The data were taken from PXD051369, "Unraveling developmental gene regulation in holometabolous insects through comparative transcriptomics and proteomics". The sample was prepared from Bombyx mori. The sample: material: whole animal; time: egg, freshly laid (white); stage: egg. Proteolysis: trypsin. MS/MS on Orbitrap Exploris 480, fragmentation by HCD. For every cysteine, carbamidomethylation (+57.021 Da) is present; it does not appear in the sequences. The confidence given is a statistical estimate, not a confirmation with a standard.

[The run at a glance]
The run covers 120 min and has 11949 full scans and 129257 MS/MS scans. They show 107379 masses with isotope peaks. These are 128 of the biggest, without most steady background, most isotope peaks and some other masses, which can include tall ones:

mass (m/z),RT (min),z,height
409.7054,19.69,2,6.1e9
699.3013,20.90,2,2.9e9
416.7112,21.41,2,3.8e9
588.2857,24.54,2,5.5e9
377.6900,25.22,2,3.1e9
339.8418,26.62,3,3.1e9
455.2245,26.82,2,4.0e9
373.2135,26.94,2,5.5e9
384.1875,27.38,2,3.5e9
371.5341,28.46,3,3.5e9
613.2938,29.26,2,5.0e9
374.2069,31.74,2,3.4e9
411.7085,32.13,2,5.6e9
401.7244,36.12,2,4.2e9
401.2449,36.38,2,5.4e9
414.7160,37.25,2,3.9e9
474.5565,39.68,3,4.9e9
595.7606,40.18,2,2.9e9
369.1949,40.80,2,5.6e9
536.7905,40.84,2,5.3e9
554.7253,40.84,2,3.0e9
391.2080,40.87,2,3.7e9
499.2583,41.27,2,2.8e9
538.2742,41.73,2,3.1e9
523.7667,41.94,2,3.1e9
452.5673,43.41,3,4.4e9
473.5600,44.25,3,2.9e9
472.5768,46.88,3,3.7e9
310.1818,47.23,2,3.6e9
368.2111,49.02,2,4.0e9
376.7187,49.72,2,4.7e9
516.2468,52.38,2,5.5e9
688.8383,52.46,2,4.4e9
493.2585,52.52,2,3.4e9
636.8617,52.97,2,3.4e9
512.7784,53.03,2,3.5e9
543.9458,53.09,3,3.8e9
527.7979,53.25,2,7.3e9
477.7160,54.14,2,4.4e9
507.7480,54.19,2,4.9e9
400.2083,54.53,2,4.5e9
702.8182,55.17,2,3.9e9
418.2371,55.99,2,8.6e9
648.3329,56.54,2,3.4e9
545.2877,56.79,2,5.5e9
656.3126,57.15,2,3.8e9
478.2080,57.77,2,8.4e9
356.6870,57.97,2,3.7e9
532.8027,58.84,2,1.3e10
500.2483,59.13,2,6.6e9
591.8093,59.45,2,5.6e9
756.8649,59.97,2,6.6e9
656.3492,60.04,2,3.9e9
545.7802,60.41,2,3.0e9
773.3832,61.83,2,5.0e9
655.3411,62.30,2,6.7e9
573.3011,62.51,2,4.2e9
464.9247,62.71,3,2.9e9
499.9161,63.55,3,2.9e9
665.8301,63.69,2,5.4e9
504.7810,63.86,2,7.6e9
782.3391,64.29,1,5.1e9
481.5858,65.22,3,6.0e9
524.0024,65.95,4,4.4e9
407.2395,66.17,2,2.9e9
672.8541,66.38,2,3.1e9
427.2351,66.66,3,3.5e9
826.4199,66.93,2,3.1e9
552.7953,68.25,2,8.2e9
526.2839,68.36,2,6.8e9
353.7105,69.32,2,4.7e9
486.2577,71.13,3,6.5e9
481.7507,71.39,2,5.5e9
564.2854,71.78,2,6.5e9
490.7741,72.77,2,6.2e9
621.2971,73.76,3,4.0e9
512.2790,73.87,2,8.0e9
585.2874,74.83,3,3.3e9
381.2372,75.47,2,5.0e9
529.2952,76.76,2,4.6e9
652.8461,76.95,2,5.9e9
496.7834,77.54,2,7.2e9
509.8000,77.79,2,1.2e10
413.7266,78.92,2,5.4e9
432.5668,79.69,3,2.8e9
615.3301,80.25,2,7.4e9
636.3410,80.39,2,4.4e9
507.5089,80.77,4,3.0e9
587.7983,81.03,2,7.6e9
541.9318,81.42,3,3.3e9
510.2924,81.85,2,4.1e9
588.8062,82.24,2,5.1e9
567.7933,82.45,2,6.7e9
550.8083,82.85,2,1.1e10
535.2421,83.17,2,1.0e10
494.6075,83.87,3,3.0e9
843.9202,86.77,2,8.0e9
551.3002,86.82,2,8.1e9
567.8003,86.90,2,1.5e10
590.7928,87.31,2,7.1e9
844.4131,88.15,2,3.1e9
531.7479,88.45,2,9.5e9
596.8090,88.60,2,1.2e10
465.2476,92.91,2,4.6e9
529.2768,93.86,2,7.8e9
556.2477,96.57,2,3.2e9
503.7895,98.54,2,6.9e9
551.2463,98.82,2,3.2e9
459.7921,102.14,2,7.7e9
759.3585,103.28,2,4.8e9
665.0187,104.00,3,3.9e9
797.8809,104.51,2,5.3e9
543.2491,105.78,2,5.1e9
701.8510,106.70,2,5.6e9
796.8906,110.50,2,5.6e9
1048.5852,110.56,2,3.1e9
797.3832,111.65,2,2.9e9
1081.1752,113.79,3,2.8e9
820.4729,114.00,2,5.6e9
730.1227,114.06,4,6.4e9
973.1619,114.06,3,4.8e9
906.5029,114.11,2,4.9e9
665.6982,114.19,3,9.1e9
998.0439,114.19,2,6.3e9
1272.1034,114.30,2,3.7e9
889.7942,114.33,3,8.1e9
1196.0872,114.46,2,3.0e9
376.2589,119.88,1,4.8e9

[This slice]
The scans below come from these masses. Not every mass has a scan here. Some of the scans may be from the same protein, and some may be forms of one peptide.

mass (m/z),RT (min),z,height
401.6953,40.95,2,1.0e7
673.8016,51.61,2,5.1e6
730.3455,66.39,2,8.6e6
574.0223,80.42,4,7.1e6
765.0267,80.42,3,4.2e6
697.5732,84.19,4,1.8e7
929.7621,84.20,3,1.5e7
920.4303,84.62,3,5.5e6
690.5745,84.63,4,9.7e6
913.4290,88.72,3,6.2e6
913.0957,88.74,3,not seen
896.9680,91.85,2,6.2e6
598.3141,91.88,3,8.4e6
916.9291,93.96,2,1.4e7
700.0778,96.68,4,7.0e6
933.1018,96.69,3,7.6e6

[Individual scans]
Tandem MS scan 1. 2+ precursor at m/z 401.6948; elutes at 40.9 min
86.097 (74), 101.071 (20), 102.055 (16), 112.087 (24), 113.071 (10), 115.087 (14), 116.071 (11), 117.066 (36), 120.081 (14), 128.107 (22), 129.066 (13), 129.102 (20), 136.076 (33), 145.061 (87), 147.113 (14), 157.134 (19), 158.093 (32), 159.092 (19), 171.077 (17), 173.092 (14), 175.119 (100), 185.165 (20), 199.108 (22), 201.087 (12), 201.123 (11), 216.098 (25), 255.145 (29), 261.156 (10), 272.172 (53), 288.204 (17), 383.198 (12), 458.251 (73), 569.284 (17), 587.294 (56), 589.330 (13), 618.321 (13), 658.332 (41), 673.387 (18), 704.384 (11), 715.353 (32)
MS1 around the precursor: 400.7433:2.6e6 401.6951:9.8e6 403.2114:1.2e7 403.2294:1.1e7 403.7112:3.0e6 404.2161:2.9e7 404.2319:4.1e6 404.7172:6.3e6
Putative peptide: SGAEWPR
ID confidence: 0.99
Could also be: none found
From: Vitellogenin (VG, Q27309)
Assigned peaks: 101.07 internal GA-28, 102.06 Imm-E, 112.09 Imm-R-17, 117.07 a2, 129.07 internal GA, 145.06 b2, 158.09 y1-17, 159.09 Imm-W, 173.09 internal AE-28, 175.12 y1, 201.09 internal AE, 216.10 b3, 255.15 y2-17, 272.17 y2, 458.25 y3, 569.28 y4-18, 587.29 y4, 658.33 y5, 715.35 y6

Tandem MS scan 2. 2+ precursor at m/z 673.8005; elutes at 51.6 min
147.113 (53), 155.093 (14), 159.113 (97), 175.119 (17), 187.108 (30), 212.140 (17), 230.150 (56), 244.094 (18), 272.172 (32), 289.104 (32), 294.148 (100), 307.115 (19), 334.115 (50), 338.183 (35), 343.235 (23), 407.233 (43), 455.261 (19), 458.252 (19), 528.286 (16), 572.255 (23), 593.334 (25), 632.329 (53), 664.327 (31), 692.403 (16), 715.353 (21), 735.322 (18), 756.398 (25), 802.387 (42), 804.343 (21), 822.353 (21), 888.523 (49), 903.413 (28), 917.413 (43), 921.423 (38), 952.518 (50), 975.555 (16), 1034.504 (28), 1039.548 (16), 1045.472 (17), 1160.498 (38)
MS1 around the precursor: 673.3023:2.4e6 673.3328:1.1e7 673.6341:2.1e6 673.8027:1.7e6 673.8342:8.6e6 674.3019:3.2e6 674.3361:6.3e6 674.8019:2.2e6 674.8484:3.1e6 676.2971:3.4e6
Against scan 1, the neutral mass is about 544.21 Da heavier. The peaks in common include scan 1's y1, y2, y3 and y6.
Putative peptide: SVDQDSGAEWPR
ID confidence: 0.99
Could also be: none found
From: Vitellogenin (VG, Q27309)
Assigned peaks: 159.11 a2, 175.12 y1, 187.11 b2, 272.17 y2, 458.25 y3, 715.35 y6, 802.39 y7, 917.41 y8, 1045.47 y9, 1160.50 y10

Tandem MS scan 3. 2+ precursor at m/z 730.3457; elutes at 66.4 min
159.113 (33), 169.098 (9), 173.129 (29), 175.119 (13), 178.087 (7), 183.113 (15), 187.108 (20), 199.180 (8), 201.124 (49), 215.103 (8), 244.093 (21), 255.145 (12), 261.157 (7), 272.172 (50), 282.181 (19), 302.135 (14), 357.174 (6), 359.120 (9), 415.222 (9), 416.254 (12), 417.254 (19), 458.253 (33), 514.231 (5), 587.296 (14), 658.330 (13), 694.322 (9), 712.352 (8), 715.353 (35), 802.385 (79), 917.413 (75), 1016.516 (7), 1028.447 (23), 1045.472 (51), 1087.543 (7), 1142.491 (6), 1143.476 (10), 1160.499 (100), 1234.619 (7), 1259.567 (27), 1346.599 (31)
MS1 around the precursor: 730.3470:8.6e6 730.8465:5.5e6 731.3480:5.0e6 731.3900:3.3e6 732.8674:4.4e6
Compared with scan 2, the neutral mass is about 113.09 Da heavier. Shared peaks include that scan's y1, y2, y3, y6, y7, y8, y9 and y10.
Putative peptide: ISVDQDSGAEWPR
ID confidence: 0.99
Could also be: none found
From: Vitellogenin (VG, Q27309)
Assigned peaks: 159.11 internal SV-28, 169.10 internal SV-18, 173.13 a2, 175.12 y1, 183.11 b2-18, 187.11 internal SV, 201.12 b2, 215.10 internal VD, 244.09 internal DQ, 255.15 y2-17, 272.17 y2, 282.18 b3-18, 302.14 internal SVD, 359.12 internal DQD, 415.22 b4, 458.25 y3, 514.23 y9-18^2+, 587.30 y4, 658.33 y5, 715.35 y6, 802.39 y7, 917.41 y8, 1028.45 y9-17, 1045.47 y9, 1142.49 y10-18, 1143.48 y10-17, 1160.50 y10, 1259.57 y11, 1346.60 y12

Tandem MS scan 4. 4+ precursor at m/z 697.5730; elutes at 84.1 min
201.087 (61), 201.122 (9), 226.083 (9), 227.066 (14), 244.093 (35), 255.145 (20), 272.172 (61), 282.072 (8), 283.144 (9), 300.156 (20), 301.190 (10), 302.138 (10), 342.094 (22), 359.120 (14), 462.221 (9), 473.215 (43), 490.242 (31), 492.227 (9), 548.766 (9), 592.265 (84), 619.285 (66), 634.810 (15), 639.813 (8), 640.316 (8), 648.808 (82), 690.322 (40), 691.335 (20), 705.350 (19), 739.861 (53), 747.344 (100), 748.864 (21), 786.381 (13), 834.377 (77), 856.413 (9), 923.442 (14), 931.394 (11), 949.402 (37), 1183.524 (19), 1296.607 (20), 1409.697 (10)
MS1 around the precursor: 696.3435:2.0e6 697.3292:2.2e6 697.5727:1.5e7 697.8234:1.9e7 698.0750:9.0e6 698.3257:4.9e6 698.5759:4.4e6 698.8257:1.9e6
Putative peptide: AEVYSHVHMELISVDQDSGAEW(+31.99)PR
ID confidence: 0.90
Could also be: none found
From: Vitellogenin (VG, Q27309)
Assigned peaks: 201.09 b2, 201.12 internal IS, 244.09 internal DQ, 255.15 y2-17, 272.17 y2, 300.16 b3, 302.14 internal SVD, 359.12 internal DQD, 462.22 b8^2+, 473.22 y3-17, 490.24 y3, 592.27 b10^2+, 619.29 y4, 648.81 b11^2+, 690.32 y5, 705.35 b12^2+, 739.86 b13-18^2+, 747.34 y6, 748.86 b13^2+, 786.38 b7, 834.38 y7, 923.44 b8, 931.39 y8-18, 949.40 y8, 1183.52 b10, 1296.61 b11, 1409.70 b12

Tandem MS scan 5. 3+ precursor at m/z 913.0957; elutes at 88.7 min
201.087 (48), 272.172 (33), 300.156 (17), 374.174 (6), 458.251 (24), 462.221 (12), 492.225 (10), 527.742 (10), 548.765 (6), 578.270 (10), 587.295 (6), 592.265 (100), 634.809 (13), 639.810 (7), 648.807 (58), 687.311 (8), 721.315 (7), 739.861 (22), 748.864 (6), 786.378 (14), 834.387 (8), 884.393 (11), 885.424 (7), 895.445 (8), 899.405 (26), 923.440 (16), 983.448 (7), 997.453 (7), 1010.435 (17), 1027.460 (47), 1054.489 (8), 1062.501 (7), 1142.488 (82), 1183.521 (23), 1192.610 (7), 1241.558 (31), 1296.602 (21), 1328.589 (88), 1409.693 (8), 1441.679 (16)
Relative to scan 4, this peptide measures about 50.00 Da lighter. Recurring here: scan 4's b8^2+, b10, b10^2+, b11, b11^2+, b12, b13^2+ and y2. Shifted by that mass: that scan's y8 to 899.41.
Putative peptide: AEVYSHVHMELISVDQD(-18.01)SGAEWPR
ID confidence: 0.50
Could also be: AEVYSHVHMELISVDQDS(-18.01)GAEWPR (confidence 0.35)
From: Vitellogenin (VG, Q27309)
Assigned peaks under the best match: 201.09 b2, 272.17 y2, 300.16 b3, 374.17 internal MEL, 458.25 y3, 462.22 b8^2+, 527.74 b9^2+, 587.30 y4, 592.27 b10^2+, 648.81 b11^2+, 687.31 b6, 739.86 b13-18^2+, 748.86 b13^2+, 786.38 b7, 895.45 a8, 899.41 y8, 923.44 b8, 1010.44 y9-17, 1027.46 y9, 1054.49 b9, 1142.49 y10, 1183.52 b10, 1241.56 y11, 1296.60 b11, 1328.59 y12, 1409.69 b12, 1441.68 y13

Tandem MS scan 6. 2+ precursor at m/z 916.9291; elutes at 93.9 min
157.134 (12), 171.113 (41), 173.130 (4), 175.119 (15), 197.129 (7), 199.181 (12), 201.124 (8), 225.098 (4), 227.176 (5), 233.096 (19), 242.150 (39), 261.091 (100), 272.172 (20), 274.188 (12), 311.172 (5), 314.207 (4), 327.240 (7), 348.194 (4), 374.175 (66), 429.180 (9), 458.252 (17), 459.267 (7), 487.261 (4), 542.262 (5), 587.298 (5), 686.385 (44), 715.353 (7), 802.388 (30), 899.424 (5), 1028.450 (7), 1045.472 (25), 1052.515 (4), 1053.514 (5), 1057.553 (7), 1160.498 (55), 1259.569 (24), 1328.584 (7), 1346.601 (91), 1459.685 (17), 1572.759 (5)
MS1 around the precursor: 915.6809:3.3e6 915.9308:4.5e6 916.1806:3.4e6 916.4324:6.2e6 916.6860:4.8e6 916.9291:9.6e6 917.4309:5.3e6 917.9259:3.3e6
Compared with scan 3, this peptide measures about 373.17 Da heavier. Shared peaks include scan 3's y3, y4, y6, y7, y9, y10, y11 and y12.
Putative peptide: MELISVDQDSGAEWPR
ID confidence: 0.99
Could also be: none found
From: Vitellogenin (VG, Q27309)
Assigned peaks: 173.13 internal IS-28, 175.12 y1, 199.18 internal LI-28, 201.12 internal IS, 227.18 internal LI, 233.10 a2, 261.09 b2, 272.17 y2, 314.21 internal LIS, 374.18 b3, 458.25 y3, 459.27 a4, 487.26 b4, 587.30 y4, 715.35 y6, 802.39 y7, 899.42 b8-17, 1028.45 y9-17, 1045.47 y9, 1160.50 y10, 1259.57 y11, 1328.58 y12-18, 1346.60 y12, 1459.69 y13, 1572.76 y14

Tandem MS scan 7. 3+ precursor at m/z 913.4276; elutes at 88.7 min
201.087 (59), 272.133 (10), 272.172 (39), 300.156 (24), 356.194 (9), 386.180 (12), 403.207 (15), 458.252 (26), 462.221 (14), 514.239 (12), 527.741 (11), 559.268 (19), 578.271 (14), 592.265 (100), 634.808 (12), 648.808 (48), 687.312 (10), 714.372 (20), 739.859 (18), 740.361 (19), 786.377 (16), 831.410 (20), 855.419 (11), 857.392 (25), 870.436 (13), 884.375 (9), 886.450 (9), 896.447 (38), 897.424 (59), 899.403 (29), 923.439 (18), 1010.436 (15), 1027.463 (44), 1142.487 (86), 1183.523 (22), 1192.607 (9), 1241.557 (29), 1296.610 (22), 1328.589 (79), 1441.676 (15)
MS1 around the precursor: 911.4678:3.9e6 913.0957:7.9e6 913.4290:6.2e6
Putative peptide: AEVYSHVHMELISVDQ(-17.03)DSGAEWPR
ID confidence: 0.30
Could also be: none found
From: Vitellogenin (VG, Q27309), if the peptide is right
Assigned peaks: 201.09 b2, 272.17 y2, 300.16 b3, 458.25 y3, 462.22 b8^2+, 527.74 b9^2+, 592.27 b10^2+, 648.81 b11^2+, 687.31 b6, 739.86 b13-18^2+, 740.36 b13-18^2+ isotope, 786.38 b7, 899.40 y8-18, 923.44 b8, 1010.44 y9-18, 1183.52 b10, 1296.61 b11

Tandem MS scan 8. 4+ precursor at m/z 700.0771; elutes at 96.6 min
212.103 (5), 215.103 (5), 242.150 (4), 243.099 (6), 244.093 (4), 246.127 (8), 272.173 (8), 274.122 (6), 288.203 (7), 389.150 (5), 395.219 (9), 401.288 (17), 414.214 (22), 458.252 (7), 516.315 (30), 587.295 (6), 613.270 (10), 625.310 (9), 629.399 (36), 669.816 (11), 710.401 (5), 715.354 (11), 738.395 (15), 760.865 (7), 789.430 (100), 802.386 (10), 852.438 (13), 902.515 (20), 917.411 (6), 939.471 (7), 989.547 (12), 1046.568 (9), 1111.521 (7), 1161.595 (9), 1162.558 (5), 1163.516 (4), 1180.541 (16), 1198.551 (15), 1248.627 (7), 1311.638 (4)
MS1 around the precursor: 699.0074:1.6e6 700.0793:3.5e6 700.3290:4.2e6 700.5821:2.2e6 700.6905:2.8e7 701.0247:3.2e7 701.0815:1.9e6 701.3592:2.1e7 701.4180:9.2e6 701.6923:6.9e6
Putative peptide: (+42.01)-AEVYSHVHMELISVDQDSGAEWPR
ID confidence: 0.35
Could also be: none found
From: Vitellogenin (VG, Q27309), if the peptide is right
Assigned peaks: 215.10 a2, 243.10 b2, 272.17 y2, 458.25 y3, 587.30 y4, 613.27 b10^2+, 669.82 b11^2+, 715.35 y6, 760.87 b13-18^2+, 802.39 y7, 917.41 y8

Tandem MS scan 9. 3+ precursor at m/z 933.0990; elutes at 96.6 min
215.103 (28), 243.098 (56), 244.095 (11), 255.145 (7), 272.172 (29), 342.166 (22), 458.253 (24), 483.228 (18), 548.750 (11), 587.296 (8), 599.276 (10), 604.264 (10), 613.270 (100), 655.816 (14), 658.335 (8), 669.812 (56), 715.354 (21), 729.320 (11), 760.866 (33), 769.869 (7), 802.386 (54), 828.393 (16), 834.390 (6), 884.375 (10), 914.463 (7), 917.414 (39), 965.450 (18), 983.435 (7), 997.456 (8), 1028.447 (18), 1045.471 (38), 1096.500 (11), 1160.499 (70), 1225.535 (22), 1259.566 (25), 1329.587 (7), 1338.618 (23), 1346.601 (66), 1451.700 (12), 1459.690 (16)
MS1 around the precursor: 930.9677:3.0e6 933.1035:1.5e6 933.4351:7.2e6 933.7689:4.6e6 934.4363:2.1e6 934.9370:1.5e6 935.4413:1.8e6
Against scan 6, this peptide measures about 964.43 Da heavier. Shared peaks include that scan's y4, y6, y7, y9, y10, y11, y12 and y13. Moved by the same mass: scan 6's b2 to 1225.54 (b10 here), b3 to 1338.62 (b11 here), b4 to 1451.70 (b12 here).
Putative peptide: (+42.01)-AEVYSHVHMELISVDQDSGAEWPR
ID confidence: 0.85
Could also be: none found
From: Vitellogenin (VG, Q27309)
Assigned peaks: 215.10 a2, 243.10 b2, 244.10 internal DQ, 255.15 y2-17, 272.17 y2, 342.17 b3, 458.25 y3, 483.23 b8^2+, 548.75 b9^2+, 587.30 y4, 604.26 b10-18^2+, 613.27 b10^2+, 658.34 y5, 669.81 b11^2+, 715.35 y6, 729.32 b6, 760.87 b13-18^2+, 769.87 b13^2+, 802.39 y7, 828.39 b7, 917.41 y8, 965.45 b8, 1028.45 y9-17, 1045.47 y9, 1096.50 b9, 1160.50 y10, 1225.54 b10, 1259.57 y11, 1329.59 y12-17, 1338.62 b11, 1346.60 y12, 1451.70 b12, 1459.69 y13

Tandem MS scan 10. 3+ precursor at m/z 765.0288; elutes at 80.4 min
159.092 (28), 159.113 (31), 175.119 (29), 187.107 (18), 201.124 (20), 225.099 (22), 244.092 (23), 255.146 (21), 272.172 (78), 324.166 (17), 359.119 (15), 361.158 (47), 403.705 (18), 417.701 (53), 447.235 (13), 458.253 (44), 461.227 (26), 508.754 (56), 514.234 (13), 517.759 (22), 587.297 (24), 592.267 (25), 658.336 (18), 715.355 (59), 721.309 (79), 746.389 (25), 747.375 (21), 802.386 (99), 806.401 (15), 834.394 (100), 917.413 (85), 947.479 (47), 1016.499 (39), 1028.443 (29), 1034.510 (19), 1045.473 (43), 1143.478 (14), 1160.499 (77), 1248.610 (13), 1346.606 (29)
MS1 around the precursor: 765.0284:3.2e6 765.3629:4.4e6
Against scan 6, the neutral mass is about 460.22 Da heavier. Recurring here: that scan's y2, y3, y4, y6, y7, y9, y10 and y12. Shifted by that mass: that scan's b2 to 721.31 (b6 here), b3 to 834.39 (b7 here), b4 to 947.48 (b8 here).
Putative peptide: SHVHMELISVDQDSGAEWPR
ID confidence: 0.99
Could also be: none found
From: Vitellogenin (VG, Q27309)
Assigned peaks: 159.09 Imm-W, 159.11 internal SV-28, 175.12 y1, 187.11 internal SV, 201.12 internal IS, 225.10 b2, 244.09 internal DQ, 255.15 y2-17, 272.17 y2, 324.17 b3, 359.12 internal DQD, 361.16 b6^2+, 417.70 b7^2+, 458.25 y3, 461.23 b4, 508.75 b9-18^2+, 514.23 y9-18^2+, 517.76 b9^2+, 587.30 y4, 592.27 b5, 658.34 y5, 715.36 y6, 721.31 b6, 802.39 y7, 806.40 a7, 834.39 b7, 917.41 y8, 947.48 b8, 1016.50 b9-18, 1028.44 y9-17, 1034.51 b9, 1045.47 y9, 1143.48 y10-17, 1160.50 y10, 1248.61 b11, 1346.61 y12

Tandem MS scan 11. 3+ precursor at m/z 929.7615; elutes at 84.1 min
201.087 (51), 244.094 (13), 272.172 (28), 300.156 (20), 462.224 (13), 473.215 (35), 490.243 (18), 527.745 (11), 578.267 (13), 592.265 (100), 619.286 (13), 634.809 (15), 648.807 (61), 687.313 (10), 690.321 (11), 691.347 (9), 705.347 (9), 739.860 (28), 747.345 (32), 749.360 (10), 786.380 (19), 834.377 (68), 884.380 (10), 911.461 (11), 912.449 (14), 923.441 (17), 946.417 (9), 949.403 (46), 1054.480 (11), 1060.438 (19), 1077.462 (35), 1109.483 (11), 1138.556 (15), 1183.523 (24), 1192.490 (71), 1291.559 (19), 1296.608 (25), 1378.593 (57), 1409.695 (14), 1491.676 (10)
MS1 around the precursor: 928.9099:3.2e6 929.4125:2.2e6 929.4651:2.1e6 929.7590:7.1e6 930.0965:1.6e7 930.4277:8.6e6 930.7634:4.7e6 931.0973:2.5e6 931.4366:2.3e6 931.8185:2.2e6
Same neutral mass as scan 4, in a different charge state and at about the same time. The peaks in common include scan 4's b12^2+, y2, y3, y4, y5, y6, y7 and y8.
Putative peptide: AEVYSHVHMELISVDQDSGAEW(+31.99)PR
ID confidence: 0.90
Could also be: none found
From: Vitellogenin (VG, Q27309)
Assigned peaks: 201.09 b2, 244.09 internal DQ, 272.17 y2, 300.16 b3, 462.22 b8^2+, 473.22 y3-17, 490.24 y3, 527.75 b9^2+, 592.27 b10^2+, 619.29 y4, 648.81 b11^2+, 687.31 b6, 690.32 y5, 705.35 b12^2+, 739.86 b13-18^2+, 747.35 y6, 786.38 b7, 834.38 y7, 923.44 b8, 949.40 y8, 1054.48 b9, 1060.44 y9-17, 1077.46 y9, 1183.52 b10, 1192.49 y10, 1291.56 y11, 1296.61 b11, 1378.59 y12, 1409.70 b12, 1491.68 y13

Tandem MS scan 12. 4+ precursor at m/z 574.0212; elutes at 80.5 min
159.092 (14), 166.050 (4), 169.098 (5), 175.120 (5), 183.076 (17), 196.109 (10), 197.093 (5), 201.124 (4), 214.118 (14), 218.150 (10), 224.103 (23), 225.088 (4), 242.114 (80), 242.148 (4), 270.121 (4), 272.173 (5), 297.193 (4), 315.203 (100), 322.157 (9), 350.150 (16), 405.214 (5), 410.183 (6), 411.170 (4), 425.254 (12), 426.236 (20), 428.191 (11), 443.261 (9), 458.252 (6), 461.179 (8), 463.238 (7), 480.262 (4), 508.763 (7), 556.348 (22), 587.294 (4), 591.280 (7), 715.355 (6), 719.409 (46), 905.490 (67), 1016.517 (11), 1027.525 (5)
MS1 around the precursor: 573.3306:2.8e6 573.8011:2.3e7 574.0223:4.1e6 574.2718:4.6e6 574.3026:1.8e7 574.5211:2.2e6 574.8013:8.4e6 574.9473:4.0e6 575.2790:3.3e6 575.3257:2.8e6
The same neutral mass as scan 10, at another charge and at about the same time. Recurring here: that scan's y1, y2, y3, y4 and y6.
Putative peptide: SHVHMELISVDQDSGAEWPR
ID confidence: 0.85
Could also be: none found
From: Vitellogenin (VG, Q27309)
Assigned peaks: 159.09 Imm-W, 175.12 y1, 272.17 y2, 458.25 y3, 587.29 y4, 715.36 y6

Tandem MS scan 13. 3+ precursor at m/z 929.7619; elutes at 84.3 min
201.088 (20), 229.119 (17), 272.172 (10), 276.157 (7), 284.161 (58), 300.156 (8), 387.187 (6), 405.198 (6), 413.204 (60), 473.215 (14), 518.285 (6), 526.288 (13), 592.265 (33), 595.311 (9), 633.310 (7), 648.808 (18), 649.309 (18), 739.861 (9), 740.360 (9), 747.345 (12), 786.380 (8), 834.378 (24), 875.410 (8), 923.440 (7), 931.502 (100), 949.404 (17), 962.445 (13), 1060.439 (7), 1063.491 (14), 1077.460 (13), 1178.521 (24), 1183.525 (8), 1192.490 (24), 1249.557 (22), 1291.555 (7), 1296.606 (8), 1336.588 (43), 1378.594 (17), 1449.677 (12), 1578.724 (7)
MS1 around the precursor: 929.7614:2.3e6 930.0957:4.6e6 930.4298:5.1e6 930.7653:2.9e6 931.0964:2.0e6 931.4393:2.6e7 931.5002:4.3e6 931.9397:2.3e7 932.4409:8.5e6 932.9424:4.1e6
The same neutral mass as scan 4, at another charge and at about the same time. Recurring here: that scan's b10, b10^2+, b11, b11^2+, y2, y6, y7 and y8.
Putative peptide: AEVYSHVHMELISVDQDSGAEW(+31.99)PR
ID confidence: 0.85
Could also be: none found
From: Vitellogenin (VG, Q27309)
Assigned peaks: 201.09 b2, 272.17 y2, 300.16 b3, 473.22 y3-17, 592.27 b10^2+, 648.81 b11^2+, 649.31 b11^2+ isotope, 739.86 b13-18^2+, 740.36 b13-18^2+ isotope, 747.35 y6, 786.38 b7, 834.38 y7, 923.44 b8, 949.40 y8, 1060.44 y9-17, 1077.46 y9, 1183.53 b10, 1192.49 y10, 1249.56 b22-18^2+, 1291.56 y11, 1296.61 b11, 1378.59 y12

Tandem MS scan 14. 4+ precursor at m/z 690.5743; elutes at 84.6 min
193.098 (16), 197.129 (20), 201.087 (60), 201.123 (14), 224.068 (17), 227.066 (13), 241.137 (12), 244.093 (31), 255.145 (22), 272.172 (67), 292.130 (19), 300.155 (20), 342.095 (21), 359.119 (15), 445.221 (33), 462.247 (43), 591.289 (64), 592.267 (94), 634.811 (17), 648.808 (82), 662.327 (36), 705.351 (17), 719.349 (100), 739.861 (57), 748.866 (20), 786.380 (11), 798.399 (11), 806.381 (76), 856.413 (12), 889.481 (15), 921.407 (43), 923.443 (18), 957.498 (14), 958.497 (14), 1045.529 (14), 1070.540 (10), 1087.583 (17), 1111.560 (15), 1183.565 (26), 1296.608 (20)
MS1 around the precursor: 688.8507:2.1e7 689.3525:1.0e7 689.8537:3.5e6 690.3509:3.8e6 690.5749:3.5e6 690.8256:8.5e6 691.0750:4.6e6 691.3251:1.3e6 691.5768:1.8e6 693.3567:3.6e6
Relative to scan 11, this peptide measures about 27.99 Da lighter. The peaks in common include scan 11's b3, b7, b8, b10^2+, b11, b11^2+, b12^2+ and y2. Shifted by that mass: scan 11's y3 to 462.25, y4 to 591.29, y5 to 662.33, y6 to 719.35, y7 to 806.38.
Putative peptide: AEVYSHVHMELISVDQDSGAEW(+3.99)PR
ID confidence: 0.90
Could also be: none found
From: Vitellogenin (VG, Q27309)
Assigned peaks: 201.09 b2, 201.12 internal IS, 244.09 internal DQ, 255.15 y2-17, 272.17 y2, 300.16 b3, 359.12 internal DQD, 445.22 y3-17, 462.25 y3, 591.29 y4, 592.27 b10^2+, 648.81 b11^2+, 662.33 y5, 705.35 b12^2+, 719.35 y6, 739.86 b13-18^2+, 748.87 b13^2+, 786.38 b7, 798.40 b14^2+, 806.38 y7, 921.41 y8, 923.44 b8, 1296.61 b11

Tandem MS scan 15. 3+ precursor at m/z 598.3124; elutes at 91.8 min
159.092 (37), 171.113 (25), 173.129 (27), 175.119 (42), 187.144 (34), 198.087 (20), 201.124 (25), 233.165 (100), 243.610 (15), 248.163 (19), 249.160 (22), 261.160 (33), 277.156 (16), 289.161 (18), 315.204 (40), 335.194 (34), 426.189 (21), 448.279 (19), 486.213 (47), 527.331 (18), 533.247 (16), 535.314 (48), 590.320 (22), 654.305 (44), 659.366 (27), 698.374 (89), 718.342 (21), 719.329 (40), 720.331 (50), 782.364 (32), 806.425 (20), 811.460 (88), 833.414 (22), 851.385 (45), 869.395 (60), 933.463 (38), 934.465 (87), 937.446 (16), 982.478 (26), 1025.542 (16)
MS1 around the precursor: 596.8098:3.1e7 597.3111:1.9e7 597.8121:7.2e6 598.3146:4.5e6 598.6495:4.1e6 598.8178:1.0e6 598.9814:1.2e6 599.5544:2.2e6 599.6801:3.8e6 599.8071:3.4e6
Putative peptide: no peptide assigned

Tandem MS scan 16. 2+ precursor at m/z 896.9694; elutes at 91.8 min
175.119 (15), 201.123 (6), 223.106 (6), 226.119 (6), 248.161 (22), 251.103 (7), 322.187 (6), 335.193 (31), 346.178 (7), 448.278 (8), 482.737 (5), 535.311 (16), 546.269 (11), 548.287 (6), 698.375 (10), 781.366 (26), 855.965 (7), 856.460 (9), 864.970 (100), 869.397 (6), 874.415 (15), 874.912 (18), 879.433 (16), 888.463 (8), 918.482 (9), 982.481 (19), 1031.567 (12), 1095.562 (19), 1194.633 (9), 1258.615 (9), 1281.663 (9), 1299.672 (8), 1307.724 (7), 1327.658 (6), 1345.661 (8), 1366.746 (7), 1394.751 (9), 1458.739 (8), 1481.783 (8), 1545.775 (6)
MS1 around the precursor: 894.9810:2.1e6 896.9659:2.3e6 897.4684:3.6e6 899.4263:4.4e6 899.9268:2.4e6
Putative peptide: unknown

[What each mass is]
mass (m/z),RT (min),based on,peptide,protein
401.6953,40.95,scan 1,SGAEWPR,VG
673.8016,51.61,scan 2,SVDQDSGAEWPR,VG
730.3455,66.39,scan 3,ISVDQDSGAEWPR,VG
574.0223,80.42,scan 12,SHVHMELISVDQDSGAEWPR,VG
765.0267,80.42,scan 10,SHVHMELISVDQDSGAEWPR,VG
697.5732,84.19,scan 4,AEVYSHVHMELISVDQDSGAEW(+31.99)PR,VG
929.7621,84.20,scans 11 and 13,AEVYSHVHMELISVDQDSGAEW(+31.99)PR,VG
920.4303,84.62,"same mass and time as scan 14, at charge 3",AEVYSHVHMELISVDQDSGAEW(+3.99)PR,VG
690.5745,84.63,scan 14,AEVYSHVHMELISVDQDSGAEW(+3.99)PR,VG
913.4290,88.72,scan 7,AEVYSHVHMELISVDQ(-17.03)DSGAEWPR (only a guess),"VG, if the peptide is right"
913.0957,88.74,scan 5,AEVYSHVHMELISVDQD(-18.01)SGAEWPR (site uncertain),VG
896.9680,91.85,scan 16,unlabelled,-
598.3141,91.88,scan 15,unlabelled,-
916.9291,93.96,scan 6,MELISVDQDSGAEWPR,VG
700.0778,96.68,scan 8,(+42.01)-AEVYSHVHMELISVDQDSGAEWPR (only a guess),"VG, if the peptide is right"
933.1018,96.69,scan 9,(+42.01)-AEVYSHVHMELISVDQDSGAEWPR,VG

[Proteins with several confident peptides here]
- Scans 1, 2, 3, 4, 5, 6, 9, 10, 11, 12, 13 and 14: 6 peptides of Vitellogenin (VG, Q27309). These scans cover residues 288-311 of its 1782 residues. Scans 7 and 8 may belong here too.